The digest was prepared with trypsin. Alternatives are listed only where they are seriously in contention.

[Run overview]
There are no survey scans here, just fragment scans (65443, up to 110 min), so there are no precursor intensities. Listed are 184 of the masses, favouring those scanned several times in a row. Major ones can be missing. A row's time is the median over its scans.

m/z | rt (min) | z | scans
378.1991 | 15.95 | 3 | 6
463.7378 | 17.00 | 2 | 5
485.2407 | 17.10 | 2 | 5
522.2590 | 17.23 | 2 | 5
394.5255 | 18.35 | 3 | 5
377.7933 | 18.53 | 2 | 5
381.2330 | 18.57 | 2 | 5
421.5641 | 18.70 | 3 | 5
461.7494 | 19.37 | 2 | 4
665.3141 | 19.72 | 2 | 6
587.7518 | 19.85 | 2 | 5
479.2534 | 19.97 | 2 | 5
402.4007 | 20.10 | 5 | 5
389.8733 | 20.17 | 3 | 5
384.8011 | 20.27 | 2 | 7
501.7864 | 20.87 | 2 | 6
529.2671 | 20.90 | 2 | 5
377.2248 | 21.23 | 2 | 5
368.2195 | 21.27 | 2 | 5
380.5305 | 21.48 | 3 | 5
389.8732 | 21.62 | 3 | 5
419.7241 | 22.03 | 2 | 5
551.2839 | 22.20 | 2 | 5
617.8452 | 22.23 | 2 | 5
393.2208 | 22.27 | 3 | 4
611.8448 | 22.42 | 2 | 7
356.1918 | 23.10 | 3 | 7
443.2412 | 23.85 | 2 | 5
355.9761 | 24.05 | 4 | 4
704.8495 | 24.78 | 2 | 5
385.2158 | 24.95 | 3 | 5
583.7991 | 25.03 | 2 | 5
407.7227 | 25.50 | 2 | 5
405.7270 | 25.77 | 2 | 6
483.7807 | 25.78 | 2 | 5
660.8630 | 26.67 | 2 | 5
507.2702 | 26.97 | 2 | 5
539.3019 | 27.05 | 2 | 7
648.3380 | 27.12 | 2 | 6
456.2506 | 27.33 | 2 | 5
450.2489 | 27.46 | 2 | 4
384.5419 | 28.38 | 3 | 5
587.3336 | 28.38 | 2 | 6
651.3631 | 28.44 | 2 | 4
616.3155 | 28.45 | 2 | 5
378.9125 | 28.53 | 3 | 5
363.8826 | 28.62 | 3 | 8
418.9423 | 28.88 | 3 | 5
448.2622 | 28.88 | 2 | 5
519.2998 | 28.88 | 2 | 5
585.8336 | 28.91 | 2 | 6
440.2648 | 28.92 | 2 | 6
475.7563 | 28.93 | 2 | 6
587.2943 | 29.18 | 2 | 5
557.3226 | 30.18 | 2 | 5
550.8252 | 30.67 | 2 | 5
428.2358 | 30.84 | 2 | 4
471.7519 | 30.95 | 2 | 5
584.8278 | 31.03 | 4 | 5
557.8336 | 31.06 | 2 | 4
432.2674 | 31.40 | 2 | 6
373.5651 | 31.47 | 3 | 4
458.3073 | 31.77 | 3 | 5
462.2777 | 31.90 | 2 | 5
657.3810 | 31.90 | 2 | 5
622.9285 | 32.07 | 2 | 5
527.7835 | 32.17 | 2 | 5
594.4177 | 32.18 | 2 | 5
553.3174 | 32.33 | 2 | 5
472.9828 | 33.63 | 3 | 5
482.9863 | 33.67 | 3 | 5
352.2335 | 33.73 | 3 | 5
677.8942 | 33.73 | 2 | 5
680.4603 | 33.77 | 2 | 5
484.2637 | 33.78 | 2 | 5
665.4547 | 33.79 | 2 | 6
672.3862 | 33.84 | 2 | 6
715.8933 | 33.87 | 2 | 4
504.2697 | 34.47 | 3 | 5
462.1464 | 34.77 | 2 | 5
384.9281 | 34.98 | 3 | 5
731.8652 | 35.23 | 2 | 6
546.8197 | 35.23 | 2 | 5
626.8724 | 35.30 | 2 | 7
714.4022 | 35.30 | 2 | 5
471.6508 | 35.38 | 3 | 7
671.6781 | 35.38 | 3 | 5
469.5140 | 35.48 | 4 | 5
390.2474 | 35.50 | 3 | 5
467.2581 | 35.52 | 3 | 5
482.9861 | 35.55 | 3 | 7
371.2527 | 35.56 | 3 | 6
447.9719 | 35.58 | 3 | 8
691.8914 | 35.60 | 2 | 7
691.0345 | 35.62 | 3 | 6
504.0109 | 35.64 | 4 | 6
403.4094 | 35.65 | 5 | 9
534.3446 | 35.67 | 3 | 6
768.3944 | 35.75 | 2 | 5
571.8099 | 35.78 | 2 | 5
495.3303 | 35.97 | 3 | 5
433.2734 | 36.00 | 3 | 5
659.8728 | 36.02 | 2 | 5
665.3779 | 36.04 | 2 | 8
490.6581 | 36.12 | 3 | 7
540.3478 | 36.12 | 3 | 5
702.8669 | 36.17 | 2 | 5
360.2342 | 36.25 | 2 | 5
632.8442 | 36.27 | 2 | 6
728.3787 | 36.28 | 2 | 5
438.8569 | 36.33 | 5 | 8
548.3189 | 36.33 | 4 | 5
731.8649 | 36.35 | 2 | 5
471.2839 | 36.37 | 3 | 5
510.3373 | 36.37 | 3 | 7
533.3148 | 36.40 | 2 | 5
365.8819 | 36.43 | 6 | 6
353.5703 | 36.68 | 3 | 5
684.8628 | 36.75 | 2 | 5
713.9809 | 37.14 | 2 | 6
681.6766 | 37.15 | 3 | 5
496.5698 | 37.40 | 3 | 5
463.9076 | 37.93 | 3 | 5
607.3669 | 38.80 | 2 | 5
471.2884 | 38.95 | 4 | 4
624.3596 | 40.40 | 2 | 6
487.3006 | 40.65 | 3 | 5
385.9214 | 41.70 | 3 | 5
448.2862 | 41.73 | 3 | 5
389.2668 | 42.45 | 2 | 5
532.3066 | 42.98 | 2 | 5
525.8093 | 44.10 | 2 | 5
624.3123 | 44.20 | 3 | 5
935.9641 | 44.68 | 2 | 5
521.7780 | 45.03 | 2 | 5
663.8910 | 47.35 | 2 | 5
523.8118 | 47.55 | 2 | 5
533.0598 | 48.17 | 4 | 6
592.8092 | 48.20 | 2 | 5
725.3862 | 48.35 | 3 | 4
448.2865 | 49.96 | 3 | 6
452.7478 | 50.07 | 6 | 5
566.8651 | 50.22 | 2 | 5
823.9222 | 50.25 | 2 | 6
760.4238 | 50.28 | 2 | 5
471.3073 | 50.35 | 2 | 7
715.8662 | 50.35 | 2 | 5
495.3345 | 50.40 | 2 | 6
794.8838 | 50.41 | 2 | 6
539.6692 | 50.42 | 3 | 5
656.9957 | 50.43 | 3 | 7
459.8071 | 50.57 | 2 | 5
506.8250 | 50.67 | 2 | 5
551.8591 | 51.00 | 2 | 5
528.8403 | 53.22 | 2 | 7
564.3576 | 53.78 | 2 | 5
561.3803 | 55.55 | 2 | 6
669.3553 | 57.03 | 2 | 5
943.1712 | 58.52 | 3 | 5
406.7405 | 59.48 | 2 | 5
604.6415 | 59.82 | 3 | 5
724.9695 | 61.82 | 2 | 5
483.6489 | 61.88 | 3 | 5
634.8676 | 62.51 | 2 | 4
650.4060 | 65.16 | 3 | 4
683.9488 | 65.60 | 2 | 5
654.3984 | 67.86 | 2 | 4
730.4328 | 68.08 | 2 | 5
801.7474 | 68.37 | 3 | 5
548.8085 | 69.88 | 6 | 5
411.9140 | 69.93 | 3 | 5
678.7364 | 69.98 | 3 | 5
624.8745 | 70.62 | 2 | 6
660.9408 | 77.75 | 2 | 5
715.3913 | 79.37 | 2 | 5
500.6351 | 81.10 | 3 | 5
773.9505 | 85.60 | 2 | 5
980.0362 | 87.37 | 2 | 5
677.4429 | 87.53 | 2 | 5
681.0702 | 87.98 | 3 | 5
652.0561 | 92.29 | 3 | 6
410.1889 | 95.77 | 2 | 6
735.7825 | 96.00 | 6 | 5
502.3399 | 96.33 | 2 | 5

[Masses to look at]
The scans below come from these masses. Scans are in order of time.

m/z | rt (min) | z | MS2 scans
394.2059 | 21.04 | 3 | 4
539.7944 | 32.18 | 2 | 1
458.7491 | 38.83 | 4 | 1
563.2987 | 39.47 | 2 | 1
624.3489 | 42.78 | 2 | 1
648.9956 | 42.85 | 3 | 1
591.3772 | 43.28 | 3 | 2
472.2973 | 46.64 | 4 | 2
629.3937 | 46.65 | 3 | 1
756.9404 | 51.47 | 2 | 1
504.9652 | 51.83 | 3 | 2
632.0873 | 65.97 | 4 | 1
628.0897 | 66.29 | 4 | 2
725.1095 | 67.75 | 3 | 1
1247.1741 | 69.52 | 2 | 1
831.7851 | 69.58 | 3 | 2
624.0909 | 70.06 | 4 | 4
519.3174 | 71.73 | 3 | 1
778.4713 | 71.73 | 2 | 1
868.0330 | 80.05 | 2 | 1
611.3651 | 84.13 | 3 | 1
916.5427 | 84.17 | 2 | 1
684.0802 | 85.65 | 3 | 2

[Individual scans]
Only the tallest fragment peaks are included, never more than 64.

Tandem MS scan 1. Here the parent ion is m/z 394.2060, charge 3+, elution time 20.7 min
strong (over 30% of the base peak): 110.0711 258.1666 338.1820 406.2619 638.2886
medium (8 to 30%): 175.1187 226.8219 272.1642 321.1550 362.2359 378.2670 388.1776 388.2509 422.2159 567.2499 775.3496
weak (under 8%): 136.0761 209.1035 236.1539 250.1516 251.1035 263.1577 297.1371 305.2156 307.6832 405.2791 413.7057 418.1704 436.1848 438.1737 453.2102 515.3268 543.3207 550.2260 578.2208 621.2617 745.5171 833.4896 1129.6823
Sequence: (tmtpro)-THANDYR
Match probability: 99%
Fragment matches:
imm. H: 110.0711
imm. Y: 136.0761
y1: 175.1187
HA internal: 209.1035
b2-H2O++: 263.1577
b2++: 272.1642
tag ion: 305.2156
b3++: 307.6832
y2-NH3: 321.1550
y2: 338.1820
a1: 378.2670
y6++: 388.1776
b1: 406.2619
b5-NH3++: 413.7057
b5++: 422.2159
y3-NH3: 436.1848
HAND internal: 438.1737
y3: 453.2102
a2: 515.3268
b2: 543.3207
y4-NH3: 550.2260
y4: 567.2499
y5-NH3: 621.2617
y5: 638.2886
y6: 775.3496

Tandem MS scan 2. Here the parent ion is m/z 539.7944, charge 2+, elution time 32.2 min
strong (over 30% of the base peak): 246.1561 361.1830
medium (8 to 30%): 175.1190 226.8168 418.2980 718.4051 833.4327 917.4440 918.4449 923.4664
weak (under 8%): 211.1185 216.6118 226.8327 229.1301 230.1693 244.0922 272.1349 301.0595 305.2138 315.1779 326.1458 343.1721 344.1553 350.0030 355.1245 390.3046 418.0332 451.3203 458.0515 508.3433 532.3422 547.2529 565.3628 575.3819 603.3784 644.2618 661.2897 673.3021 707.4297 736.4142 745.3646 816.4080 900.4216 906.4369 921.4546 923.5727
Sequence: (tmtpro)-INADN(deam)AR
Match probability: 95%
Not ruled out: (tmtpro)-LNADN(deam)AR [5%]
Fragment matches under the best match:
y1: 175.1190
y2-NH3: 229.1301
y2: 246.1561
tag ion: 305.2138
y3-H2O: 343.1721
y3-NH3: 344.1553
y3: 361.1830
a1: 390.3046
b1: 418.2980
b2: 532.3422
y5: 547.2529
a3: 575.3819
b3: 603.3784
y6-NH3: 644.2618
y6: 661.2897
b4: 718.4051
b5-NH3: 816.4080
b5: 833.4327

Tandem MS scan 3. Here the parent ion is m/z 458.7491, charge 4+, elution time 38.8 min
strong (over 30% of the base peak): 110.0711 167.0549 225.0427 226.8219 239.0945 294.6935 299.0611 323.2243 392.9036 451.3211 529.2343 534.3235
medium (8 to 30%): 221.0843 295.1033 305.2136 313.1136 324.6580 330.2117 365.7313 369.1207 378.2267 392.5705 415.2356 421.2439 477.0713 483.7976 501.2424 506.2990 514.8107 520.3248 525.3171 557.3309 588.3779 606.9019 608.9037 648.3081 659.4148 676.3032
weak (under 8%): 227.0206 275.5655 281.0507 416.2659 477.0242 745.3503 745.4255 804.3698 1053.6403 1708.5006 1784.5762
Sequence: ERGEGFQQAVAAHK(tmtpro)
Match probability: 99%
Fragment matches:
imm. H: 110.0711
y2++: 294.6935
tag ion: 305.2136
y3++: 330.2117
y4++: 365.7313
y1: 451.3211
a5: 501.2424
y7-NH3++: 506.2990
y7++: 514.8107
b5: 529.2343
y2: 588.3779
a6: 648.3081
y3: 659.4148
b6: 676.3032
b7: 804.3698

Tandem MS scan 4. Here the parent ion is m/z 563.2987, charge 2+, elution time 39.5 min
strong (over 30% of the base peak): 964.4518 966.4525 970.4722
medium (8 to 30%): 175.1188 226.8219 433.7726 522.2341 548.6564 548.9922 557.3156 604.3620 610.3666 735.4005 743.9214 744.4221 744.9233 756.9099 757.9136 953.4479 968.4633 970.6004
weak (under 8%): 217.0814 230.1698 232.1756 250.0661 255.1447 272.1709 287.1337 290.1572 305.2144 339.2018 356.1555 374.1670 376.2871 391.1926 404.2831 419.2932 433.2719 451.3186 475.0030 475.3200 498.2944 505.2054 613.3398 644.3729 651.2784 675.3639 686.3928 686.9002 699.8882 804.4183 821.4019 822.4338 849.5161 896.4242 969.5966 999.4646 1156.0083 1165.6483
Sequence: (tmtpro)-VAEMSER
Match probability: 99%
Fragment matches:
y1: 175.1188
y2-NH3: 287.1337
tag ion: 305.2144
y3-NH3: 374.1670
a1: 376.2871
y3: 391.1926
b1: 404.2831
b2: 475.3200
y4-NH3: 505.2054
y4: 522.2341
b3: 604.3620
y5: 651.2784
b4: 735.4005
b5-H2O: 804.4183
b5: 822.4338

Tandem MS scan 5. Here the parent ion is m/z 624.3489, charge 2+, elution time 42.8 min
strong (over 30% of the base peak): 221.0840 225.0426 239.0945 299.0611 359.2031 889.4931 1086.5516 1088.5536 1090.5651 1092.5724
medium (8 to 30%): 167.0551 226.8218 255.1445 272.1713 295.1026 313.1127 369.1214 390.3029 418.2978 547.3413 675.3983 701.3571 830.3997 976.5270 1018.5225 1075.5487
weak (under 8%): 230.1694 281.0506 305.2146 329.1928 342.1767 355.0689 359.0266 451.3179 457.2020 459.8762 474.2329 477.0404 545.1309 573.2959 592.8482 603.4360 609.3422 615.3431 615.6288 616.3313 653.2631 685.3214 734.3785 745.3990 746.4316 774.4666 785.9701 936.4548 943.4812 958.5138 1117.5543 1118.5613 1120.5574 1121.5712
Sequence: (tmtpro)-IEQVDSPR
Match probability: 99%
Fragment matches:
y2-NH3: 255.1445
y2: 272.1713
tag ion: 305.2146
y3-NH3: 342.1767
y3: 359.2031
a1: 390.3029
b1: 418.2978
y4-NH3: 457.2020
y4: 474.2329
b2: 547.3413
y5: 573.2959
prec-H2O++: 615.3431
b3: 675.3983
y6: 701.3571
b4: 774.4666
y7: 830.3997
b5: 889.4931
b6-H2O: 958.5138
b6: 976.5270

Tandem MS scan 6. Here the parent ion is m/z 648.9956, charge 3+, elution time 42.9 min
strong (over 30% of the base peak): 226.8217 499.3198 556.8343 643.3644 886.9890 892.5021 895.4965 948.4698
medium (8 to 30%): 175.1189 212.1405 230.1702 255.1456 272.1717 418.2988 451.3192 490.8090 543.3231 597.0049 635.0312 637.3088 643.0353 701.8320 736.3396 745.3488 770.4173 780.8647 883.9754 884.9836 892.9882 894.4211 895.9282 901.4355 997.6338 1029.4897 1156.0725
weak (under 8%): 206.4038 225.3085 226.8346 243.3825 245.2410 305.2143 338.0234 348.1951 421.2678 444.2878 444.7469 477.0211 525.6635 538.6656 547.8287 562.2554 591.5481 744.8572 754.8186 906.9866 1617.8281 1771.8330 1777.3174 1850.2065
Sequence: (tmtpro)-RYYEQNDESALPR
Match probability: 99%
Fragment matches:
y1: 175.1189
y2-NH3: 255.1456
y2: 272.1717
tag ion: 305.2143
y5: 543.3231
b7++: 637.3088
b8++: 701.8320
b9-H2O++: 736.3396
b9++: 745.3488
b3-NH3: 770.4173
b10++: 780.8647
y8: 901.4355
y9: 1029.4897

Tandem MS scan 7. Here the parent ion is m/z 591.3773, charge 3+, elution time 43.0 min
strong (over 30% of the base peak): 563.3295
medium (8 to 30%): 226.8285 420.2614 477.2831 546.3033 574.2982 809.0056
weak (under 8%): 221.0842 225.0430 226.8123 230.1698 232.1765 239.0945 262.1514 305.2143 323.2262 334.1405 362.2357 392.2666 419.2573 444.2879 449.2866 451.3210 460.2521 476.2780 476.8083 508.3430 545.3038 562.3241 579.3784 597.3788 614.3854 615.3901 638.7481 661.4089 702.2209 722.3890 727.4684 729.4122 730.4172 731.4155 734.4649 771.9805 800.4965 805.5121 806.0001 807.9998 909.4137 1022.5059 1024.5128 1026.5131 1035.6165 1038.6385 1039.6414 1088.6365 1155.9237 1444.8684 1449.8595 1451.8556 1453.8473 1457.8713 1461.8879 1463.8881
Sequence: (tmtpro)-K(tmtpro)TNLQAGK(tmtpro)
Match probability: 70%
Not ruled out: something else [30%]
Fragment matches:
tag ion: 305.2143
y1: 451.3210
b3++: 476.8083
y2: 508.3430
y3: 579.3784
b5++: 597.3788
b7++: 661.4089
y7: 1035.6165

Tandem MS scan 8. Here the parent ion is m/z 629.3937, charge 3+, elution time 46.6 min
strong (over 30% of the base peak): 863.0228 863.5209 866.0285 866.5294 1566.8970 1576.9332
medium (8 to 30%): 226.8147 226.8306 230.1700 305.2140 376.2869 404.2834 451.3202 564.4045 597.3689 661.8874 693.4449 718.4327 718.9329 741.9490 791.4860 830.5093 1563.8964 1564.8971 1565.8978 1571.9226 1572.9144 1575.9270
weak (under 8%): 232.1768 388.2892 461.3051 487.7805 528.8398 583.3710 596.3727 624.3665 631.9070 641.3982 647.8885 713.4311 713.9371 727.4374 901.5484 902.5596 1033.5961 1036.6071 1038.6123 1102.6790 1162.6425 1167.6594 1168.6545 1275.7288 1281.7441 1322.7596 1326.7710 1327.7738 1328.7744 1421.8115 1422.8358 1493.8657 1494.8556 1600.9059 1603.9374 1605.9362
Sequence: (tmtpro)-VGYK(tmtpro)HELK(tmtpro)
Match probability: 99%
Fragment matches:
tag ion: 305.2140
a1: 376.2869
b1: 404.2834
y1: 451.3202
b2: 461.3051
b4++: 528.8398
y2: 564.4045
a3: 596.3727
b5++: 597.3689
b3: 624.3665
y5++: 631.9070
b6++: 661.8874
y3: 693.4449
y6++: 713.4311
y6++ iso1: 713.9371
b7++: 718.4327
b7++ iso1: 718.9329
y7++: 741.9490
y4: 830.5093
b6: 1322.7596

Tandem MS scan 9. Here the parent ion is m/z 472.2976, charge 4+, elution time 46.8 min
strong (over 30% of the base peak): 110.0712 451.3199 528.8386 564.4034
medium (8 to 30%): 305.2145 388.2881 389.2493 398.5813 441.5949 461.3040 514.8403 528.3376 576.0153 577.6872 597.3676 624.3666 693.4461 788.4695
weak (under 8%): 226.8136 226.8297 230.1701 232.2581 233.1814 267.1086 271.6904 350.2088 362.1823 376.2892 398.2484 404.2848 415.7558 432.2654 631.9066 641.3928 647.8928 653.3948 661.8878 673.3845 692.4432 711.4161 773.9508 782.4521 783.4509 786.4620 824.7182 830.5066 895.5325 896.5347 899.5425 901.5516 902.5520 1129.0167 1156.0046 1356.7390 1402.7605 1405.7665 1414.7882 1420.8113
The same neutral mass as scan 8, at another charge and at about the same time. Shared peaks include that scan's b4++, b5++, b6++, y1, y2, y3, y4 and y5++.
Sequence: (tmtpro)-VGYK(tmtpro)HELK(tmtpro)
Match probability: 99%
Fragment matches:
imm. H: 110.0712
HE internal: 267.1086
tag ion: 305.2145
a1: 376.2892
b5+++: 398.5813
b1: 404.2848
y4++: 415.7558
b6+++: 441.5949
y1: 451.3199
b2: 461.3040
b4++: 528.8386
y2: 564.4034
b5++: 597.3676
b3: 624.3666
y5++: 631.9066
GYK(tmtpro) internal: 653.3948
b6++: 661.8878
y3: 693.4461
y4: 830.5066

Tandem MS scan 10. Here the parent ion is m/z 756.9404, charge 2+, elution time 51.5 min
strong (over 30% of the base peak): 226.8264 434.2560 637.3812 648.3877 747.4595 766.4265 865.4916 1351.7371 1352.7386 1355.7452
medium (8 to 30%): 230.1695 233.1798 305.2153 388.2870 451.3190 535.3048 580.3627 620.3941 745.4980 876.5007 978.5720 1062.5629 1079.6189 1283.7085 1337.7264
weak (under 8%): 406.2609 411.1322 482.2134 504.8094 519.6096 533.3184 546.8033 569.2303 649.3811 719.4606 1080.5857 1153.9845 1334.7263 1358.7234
Sequence: (tmtpro)-ETLVEGEK(tmtpro)
Match probability: 99%
Fragment matches:
tag ion: 305.2153
a1: 406.2609
b1: 434.2560
y1: 451.3190
b2: 535.3048
y2: 580.3627
a3: 620.3941
y3: 637.3812
b3: 648.3877
a4: 719.4606
b4: 747.4595
y4: 766.4265
y5: 865.4916
b5: 876.5007
y6: 978.5720
b7: 1062.5629
y7: 1079.6189

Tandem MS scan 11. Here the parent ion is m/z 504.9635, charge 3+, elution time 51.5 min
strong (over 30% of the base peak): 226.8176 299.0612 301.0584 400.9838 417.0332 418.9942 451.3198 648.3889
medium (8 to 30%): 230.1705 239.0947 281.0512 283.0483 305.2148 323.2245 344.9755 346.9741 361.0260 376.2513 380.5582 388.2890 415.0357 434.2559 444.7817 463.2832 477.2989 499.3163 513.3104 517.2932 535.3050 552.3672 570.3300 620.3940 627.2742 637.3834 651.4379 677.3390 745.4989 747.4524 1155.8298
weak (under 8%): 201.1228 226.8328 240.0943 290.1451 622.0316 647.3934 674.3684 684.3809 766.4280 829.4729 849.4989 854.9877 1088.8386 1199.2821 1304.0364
The same neutral mass as scan 10, in a different charge state and at about the same time. Recurring here: scan 10's b1, b2, b3, b4, y1, y3 and y4.
Sequence: (tmtpro)-ETLVEGEK(tmtpro)
Match probability: 98%
Fragment matches:
tag ion: 305.2148
b1: 434.2559
y1: 451.3198
b2-H2O: 517.2932
b2: 535.3050
a3: 620.3940
y3: 637.3834
b3: 648.3889
b4: 747.4524
y4: 766.4280

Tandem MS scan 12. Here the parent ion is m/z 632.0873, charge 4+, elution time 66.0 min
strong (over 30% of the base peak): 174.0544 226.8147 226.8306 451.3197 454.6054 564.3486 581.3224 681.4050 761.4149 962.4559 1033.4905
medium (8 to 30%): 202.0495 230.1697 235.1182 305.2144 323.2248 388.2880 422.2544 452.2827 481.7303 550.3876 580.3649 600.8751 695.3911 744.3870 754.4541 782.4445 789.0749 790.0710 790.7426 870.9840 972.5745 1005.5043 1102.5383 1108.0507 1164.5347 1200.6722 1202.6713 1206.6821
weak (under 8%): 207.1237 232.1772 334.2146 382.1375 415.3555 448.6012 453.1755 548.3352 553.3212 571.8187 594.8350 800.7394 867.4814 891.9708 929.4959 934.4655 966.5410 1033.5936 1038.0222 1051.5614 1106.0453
Sequence: (tmtpro)-FEYW(diox)AMPHK(tmtpro)DEK(tmtpro)
Match probability: 90%
Fragment matches:
PH-CO internal: 207.1237
PH internal: 235.1182
tag ion: 305.2144
YW(diox) internal: 382.1375
y5+++: 422.2544
y1: 451.3197
b1: 452.2827
YW(diox)A internal: 453.1755
y6+++: 454.6054
K(tmtpro)D internal: 548.3352
y4++: 564.3486
y2: 580.3649
b2: 581.3224
y6++: 681.4050
y3: 695.3911
b3: 744.3870
y8++: 782.4445
a4: 934.4655
b4: 962.4559
a5: 1005.5043
b5: 1033.4905
b6: 1164.5347

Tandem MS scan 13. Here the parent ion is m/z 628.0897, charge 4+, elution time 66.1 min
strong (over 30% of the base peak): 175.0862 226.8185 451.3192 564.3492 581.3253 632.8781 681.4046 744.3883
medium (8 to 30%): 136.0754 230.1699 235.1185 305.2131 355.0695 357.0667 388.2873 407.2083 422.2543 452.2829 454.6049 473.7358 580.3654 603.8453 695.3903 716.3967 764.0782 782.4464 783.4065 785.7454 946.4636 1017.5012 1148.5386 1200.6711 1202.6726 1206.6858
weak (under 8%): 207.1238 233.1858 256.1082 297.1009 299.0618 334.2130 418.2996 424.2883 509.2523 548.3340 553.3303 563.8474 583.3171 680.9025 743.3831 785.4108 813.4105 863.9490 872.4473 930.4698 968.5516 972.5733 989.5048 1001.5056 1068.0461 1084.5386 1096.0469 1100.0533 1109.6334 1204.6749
Relative to scan 12, this peptide measures about 15.99 Da lighter. The peaks in common include scan 12's y1, y2, y3, y4++, y5+++, y6++, y6+++ and y8++. Shifted by that mass: scan 12's b4 to 946.4636, b5 to 1017.5012, b6 to 1148.5386.
Sequence: (tmtpro)-FEYW(ox)AMPHK(tmtpro)DEK(tmtpro)
Match probability: 55%
Not ruled out: (tmtpro)-FEYWAM(ox)PHK(tmtpro)DEK(tmtpro) [45%]
Fragment matches under the best match:
imm. Y: 136.0754
PH-CO internal: 207.1238
PH internal: 235.1185
tag ion: 305.2131
y5+++: 422.2543
a1: 424.2883
y1: 451.3192
b1: 452.2829
y6+++: 454.6049
K(tmtpro)D internal: 548.3340
a2: 553.3303
y4++: 564.3492
y2: 580.3654
b2: 581.3253
y5++: 632.8781
y6++: 681.4046
y3: 695.3903
a3: 716.3967
b3: 744.3883
y8++: 782.4464
b4: 946.4636
a5: 989.5048
b5: 1017.5012
b6: 1148.5386

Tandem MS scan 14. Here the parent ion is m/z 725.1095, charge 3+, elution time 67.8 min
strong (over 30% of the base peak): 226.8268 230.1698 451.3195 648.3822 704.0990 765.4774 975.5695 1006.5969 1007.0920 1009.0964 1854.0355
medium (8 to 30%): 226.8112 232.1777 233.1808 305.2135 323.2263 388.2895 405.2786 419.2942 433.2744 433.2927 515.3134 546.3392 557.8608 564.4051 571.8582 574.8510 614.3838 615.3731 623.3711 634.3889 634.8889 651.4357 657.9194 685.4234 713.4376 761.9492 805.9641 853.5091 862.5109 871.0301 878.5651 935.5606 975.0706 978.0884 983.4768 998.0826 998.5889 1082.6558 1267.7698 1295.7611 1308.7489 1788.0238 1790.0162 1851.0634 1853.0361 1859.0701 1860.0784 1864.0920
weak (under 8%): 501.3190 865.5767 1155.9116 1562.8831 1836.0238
Sequence: (tmtpro)-QK(tmtpro)PEGFINSLK(tmtpro)
Match probability: 99%
Fragment matches:
tag ion: 305.2135
a1: 405.2786
b1: 433.2744
b2++: 433.2927
y1: 451.3195
b4++: 546.3392
y2: 564.4051
b5++: 574.8510
b6++: 648.3822
y3: 651.4357
b8++: 761.9492
y4: 765.4774
y10-NH3++: 862.5109
b2: 865.5767
y10++: 871.0301
y5: 878.5651
y7: 1082.6558
a6: 1267.7698
b6: 1295.7611
y9: 1308.7489

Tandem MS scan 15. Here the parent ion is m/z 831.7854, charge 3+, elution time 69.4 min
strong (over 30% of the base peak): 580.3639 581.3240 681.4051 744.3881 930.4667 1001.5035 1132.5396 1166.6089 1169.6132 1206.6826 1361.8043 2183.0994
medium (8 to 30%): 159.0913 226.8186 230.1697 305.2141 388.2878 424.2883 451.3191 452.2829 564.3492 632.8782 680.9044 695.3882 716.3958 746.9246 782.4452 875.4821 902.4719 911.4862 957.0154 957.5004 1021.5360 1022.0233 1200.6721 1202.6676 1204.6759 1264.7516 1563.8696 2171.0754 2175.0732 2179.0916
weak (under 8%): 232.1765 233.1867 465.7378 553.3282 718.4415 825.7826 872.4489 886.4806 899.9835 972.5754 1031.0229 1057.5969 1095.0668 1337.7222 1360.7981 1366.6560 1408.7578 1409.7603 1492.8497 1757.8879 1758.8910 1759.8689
Compared with scan 12, the neutral mass is about 31.99 Da lighter. Shared peaks include that scan's b2, b3, y1, y2, y3, y4++, y6++ and y8++. Shifted by that mass: that scan's b4 to 930.4667, b5 to 1001.5035, b6 to 1132.5396.
Sequence: (tmtpro)-FEYWAMPHK(tmtpro)DEK(tmtpro)
Match probability: 99%
Fragment matches:
imm. W: 159.0913
tag ion: 305.2141
a1: 424.2883
y1: 451.3191
b1: 452.2829
a2: 553.3282
y4++: 564.3492
y2: 580.3639
b2: 581.3240
y5++: 632.8782
y6++: 681.4051
y3: 695.3882
a3: 716.3958
b3: 744.3881
y7++: 746.9246
y8++: 782.4452
prec-H2O+++: 825.7826
y9++: 875.4821
b9++: 899.9835
a4: 902.4719
PHK(tmtpro)DE internal: 911.4862
b4: 930.4667
y10++: 957.0154
b10++: 957.5004
b5: 1001.5035
y11++: 1021.5360
b11++: 1022.0233
b6: 1132.5396
y5: 1264.7516
y6: 1361.8043
b8: 1366.6560
y7: 1492.8497
y8: 1563.8696

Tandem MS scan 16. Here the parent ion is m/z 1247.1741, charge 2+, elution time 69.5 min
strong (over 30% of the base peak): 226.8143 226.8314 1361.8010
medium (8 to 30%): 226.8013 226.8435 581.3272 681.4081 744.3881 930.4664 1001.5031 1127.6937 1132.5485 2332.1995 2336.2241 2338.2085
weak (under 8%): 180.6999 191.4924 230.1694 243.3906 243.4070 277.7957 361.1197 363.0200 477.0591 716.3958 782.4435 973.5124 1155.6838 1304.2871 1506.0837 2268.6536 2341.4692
The same neutral mass as scan 15, at another charge and at about the same time. Shared peaks include scan 15's b2, b3, b4, b5, b6, y6, y6++ and y8++.
Sequence: (tmtpro)-FEYWAMPHK(tmtpro)DEK(tmtpro)
Match probability: 99%
Fragment matches:
b2: 581.3272
y6++: 681.4081
a3: 716.3958
b3: 744.3881
y8++: 782.4435
b4: 930.4664
a5: 973.5124
b5: 1001.5031
y4: 1127.6937
b6: 1132.5485
y6: 1361.8010

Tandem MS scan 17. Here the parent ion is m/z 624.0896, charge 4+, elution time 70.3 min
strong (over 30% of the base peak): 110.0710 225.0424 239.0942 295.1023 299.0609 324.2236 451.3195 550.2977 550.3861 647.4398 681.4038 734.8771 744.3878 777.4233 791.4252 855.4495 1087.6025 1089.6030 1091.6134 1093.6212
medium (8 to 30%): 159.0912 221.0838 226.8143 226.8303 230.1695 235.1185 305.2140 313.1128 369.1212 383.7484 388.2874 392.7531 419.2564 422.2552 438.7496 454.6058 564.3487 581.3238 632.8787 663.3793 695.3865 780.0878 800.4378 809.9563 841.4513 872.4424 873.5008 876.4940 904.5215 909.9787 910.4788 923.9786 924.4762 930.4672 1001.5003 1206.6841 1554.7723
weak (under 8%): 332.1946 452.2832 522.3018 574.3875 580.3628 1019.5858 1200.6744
Same neutral mass as scan 16, at another charge. Shared peaks include that scan's b2, b3, b4, b5 and y6++.
Sequence: (tmtpro)-FEYWAMPHK(tmtpro)DEK(tmtpro)
Match probability: 99%
Fragment matches:
imm. H: 110.0710
imm. W: 159.0912
tag ion: 305.2140
y5+++: 422.2552
y1: 451.3195
b1: 452.2832
y6+++: 454.6058
y4++: 564.3487
y2: 580.3628
b2: 581.3238
y5++: 632.8787
y6++: 681.4038
y3: 695.3865
b3: 744.3878
b4: 930.4672
b5: 1001.5003

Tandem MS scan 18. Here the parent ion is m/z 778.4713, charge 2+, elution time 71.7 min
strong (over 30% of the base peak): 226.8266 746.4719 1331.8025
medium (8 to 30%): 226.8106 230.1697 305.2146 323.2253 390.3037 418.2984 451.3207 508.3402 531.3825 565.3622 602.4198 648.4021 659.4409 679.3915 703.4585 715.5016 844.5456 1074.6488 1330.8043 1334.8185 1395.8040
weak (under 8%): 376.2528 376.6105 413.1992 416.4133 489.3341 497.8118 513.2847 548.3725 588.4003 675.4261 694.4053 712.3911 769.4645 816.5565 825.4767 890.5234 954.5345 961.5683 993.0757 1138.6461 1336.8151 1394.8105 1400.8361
Sequence: (tmtpro)-ILALEM(ox)GGK(tmtpro)
Match probability: 99%
Fragment matches:
tag ion: 305.2146
a1: 390.3037
b1: 418.2984
y1: 451.3207
y2: 508.3402
y7++: 513.2847
b2: 531.3825
y3: 565.3622
b3: 602.4198
y4-CH4SO: 648.4021
y4: 712.3911
b4: 715.5016
prec-CH4SO++: 746.4719
prec-H2O++: 769.4645
a5: 816.5565
b5: 844.5456
y6-CH4SO: 890.5234
y7-CH4SO: 961.5683
y8-CH4SO: 1074.6488
y8: 1138.6461

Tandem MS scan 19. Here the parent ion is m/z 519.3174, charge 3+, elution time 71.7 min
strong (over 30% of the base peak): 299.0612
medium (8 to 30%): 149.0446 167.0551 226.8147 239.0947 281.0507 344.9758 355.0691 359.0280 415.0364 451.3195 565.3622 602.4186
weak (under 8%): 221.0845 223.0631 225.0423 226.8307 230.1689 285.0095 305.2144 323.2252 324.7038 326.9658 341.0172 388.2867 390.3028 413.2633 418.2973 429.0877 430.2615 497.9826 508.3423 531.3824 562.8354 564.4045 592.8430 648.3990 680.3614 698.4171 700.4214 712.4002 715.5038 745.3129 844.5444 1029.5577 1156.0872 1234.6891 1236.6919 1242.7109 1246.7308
Same neutral mass as scan 18, in a different charge state and at about the same time. Recurring here: that scan's b2, b3, b4, b5, y1, y2, y3 and y4.
Sequence: (tmtpro)-ILALEM(ox)GGK(tmtpro)
Match probability: 99%
Fragment matches:
tag ion: 305.2144
a1: 390.3028
b1: 418.2973
y1: 451.3195
prec-CH4SO+++: 497.9826
y2: 508.3423
b2: 531.3824
y3: 565.3622
b3: 602.4186
y4-CH4SO: 648.3990
y4: 712.4002
b4: 715.5038
b5: 844.5444

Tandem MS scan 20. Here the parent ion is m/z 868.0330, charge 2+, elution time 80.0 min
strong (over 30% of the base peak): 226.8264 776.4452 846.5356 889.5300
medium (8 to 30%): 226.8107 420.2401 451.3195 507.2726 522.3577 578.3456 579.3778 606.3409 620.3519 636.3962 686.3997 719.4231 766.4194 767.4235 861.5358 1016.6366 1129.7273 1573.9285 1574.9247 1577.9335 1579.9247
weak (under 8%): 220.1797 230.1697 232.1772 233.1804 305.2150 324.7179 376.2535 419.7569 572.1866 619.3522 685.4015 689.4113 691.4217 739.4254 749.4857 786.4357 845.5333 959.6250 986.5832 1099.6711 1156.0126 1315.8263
Sequence: (tmtpro)-N(deam)SVLGLPLGGAK(tmtpro)
Match probability: 99%
Fragment matches:
tag ion: 305.2150
b1: 420.2401
y1: 451.3195
b2: 507.2726
y2: 522.3577
a3: 578.3456
y3: 579.3778
b3: 606.3409
y4: 636.3962
b4: 719.4231
y5: 749.4857
b5: 776.4452
y6: 846.5356
a6: 861.5358
b6: 889.5300
y7: 959.6250
b7: 986.5832
y8: 1016.6366
b8: 1099.6711
y9: 1129.7273
y11: 1315.8263

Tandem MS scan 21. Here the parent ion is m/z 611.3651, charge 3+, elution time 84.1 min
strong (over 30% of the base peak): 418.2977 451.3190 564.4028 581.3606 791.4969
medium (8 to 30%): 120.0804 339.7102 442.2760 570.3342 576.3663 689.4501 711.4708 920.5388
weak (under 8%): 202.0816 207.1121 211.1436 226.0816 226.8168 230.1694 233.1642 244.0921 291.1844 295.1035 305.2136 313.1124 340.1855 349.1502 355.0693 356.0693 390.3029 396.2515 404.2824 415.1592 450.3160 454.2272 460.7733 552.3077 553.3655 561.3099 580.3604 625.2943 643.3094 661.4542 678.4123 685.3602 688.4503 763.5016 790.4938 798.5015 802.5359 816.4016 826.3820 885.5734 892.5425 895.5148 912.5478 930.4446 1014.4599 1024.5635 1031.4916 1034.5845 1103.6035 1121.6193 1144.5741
Sequence: (tmtpro)-IYPLENSFIK(tmtpro)
Match probability: 65%
Not ruled out: (tmtpro)-LYPLENSFIK(tmtpro) [30%]
Fragment matches under the best match:
imm. F: 120.0804
NS internal: 202.0816
PL internal: 211.1436
EN-H2O internal: 226.0816
EN internal: 244.0921
tag ion: 305.2136
PLE internal: 340.1855
NSF internal: 349.1502
a1: 390.3029
b1: 418.2977
y1: 451.3190
PLEN internal: 454.2272
a2: 553.3655
y2: 564.4028
b2: 581.3606
b3: 678.4123
y3: 711.4708
a4: 763.5016
b4: 791.4969
y4: 798.5015
a5: 892.5425
y5-NH3: 895.5148
y5: 912.5478
b5: 920.5388
y6-NH3: 1024.5635
b6: 1034.5845
b7-H2O: 1103.6035
b7: 1121.6193
Likely interfering peptide: (tmtpro)-VTALLTNMDQPLGR, 3+, precursor 611.68. Ions: y4 442.2760, y5 570.3342, b3 576.3663, y6 685.3602, b4 689.4501, b5 802.5359, y7 816.4016, y8 930.4446, y9 1031.4916, y10 1144.5741

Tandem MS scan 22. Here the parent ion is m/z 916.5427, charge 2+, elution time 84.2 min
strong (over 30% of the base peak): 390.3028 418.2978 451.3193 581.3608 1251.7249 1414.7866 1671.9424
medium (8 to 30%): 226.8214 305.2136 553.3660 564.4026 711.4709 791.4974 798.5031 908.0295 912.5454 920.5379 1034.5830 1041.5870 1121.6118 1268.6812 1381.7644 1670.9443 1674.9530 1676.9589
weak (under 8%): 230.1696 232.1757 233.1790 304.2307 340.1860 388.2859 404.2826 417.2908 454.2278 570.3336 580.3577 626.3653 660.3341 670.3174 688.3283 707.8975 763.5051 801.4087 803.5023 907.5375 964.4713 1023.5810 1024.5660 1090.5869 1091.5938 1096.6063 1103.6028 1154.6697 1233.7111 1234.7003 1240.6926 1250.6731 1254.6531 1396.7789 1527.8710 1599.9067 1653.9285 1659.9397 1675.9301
Sequence: (tmtpro)-IYPLENSFIK(tmtpro)
Match probability: 65%
Not ruled out: (tmtpro)-LYPLENSFIK(tmtpro) [30%]
Fragment matches under the best match:
tag ion: 305.2136
PLE internal: 340.1860
a1: 390.3028
b1: 418.2978
y1: 451.3193
PLEN internal: 454.2278
a2: 553.3660
y2: 564.4026
b2: 581.3608
y8++: 626.3653
PLENSF internal: 688.3283
y9++: 707.8975
y3: 711.4709
a4: 763.5051
b4: 791.4974
y4: 798.5031
prec-H2O++: 907.5375
prec-NH3++: 908.0295
y5: 912.5454
b5: 920.5379
y6-H2O: 1023.5810
y6-NH3: 1024.5660
b6: 1034.5830
y6: 1041.5870
b7-H2O: 1103.6028
b7: 1121.6118
y7: 1154.6697
y8-H2O: 1233.7111
y8-NH3: 1234.7003
a8: 1240.6926
b8-H2O: 1250.6731
y8: 1251.7249
b8: 1268.6812
b9: 1381.7644
y9-H2O: 1396.7789
y9: 1414.7866

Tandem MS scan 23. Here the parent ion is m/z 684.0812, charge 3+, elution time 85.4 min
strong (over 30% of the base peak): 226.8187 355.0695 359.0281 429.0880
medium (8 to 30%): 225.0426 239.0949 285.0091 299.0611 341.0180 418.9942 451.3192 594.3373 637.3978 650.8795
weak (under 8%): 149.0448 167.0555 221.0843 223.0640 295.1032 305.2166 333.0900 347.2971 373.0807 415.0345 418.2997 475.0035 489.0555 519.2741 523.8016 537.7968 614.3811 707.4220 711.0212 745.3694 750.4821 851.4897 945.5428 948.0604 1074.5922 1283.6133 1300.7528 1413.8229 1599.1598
Sequence: (tmtpro)-RNQLEELLIWK(tmtpro)
Match probability: 99%
Fragment matches:
tag ion: 305.2166
y1: 451.3192
b6++: 537.7968
b7++: 594.3373
y2: 637.3978
b8++: 650.8795
b9++: 707.4220
y3: 750.4821
b5: 945.5428
b6: 1074.5922
b8: 1300.7528

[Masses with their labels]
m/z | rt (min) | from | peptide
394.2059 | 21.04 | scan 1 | (tmtpro)-THANDYR
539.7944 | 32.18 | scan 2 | (tmtpro)-INADN(deam)AR
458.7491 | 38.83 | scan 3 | ERGEGFQQAVAAHK(tmtpro)
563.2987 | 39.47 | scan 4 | (tmtpro)-VAEMSER
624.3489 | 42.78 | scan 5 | (tmtpro)-IEQVDSPR
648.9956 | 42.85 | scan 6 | (tmtpro)-RYYEQNDESALPR
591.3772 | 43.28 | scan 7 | (tmtpro)-K(tmtpro)TNLQAGK(tmtpro) (uncertain)
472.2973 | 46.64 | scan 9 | (tmtpro)-VGYK(tmtpro)HELK(tmtpro)
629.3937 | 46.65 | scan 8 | (tmtpro)-VGYK(tmtpro)HELK(tmtpro)
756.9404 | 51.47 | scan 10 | (tmtpro)-ETLVEGEK(tmtpro)
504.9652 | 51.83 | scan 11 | (tmtpro)-ETLVEGEK(tmtpro)
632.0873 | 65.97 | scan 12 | (tmtpro)-FEYW(diox)AMPHK(tmtpro)DEK(tmtpro)
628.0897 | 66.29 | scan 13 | (tmtpro)-FEYW(ox)AMPHK(tmtpro)DEK(tmtpro) (site uncertain)
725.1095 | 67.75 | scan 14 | (tmtpro)-QK(tmtpro)PEGFINSLK(tmtpro)
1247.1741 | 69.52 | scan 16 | (tmtpro)-FEYWAMPHK(tmtpro)DEK(tmtpro)
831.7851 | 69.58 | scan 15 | (tmtpro)-FEYWAMPHK(tmtpro)DEK(tmtpro)
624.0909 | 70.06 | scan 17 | (tmtpro)-FEYWAMPHK(tmtpro)DEK(tmtpro)
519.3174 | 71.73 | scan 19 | (tmtpro)-ILALEM(ox)GGK(tmtpro)
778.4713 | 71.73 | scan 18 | (tmtpro)-ILALEM(ox)GGK(tmtpro)
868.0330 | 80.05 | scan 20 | (tmtpro)-N(deam)SVLGLPLGGAK(tmtpro)
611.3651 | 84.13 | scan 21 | (tmtpro)-IYPLENSFIK(tmtpro) (I or L uncertain)
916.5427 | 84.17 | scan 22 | (tmtpro)-IYPLENSFIK(tmtpro) (I or L uncertain)
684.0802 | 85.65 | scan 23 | (tmtpro)-RNQLEELLIWK(tmtpro)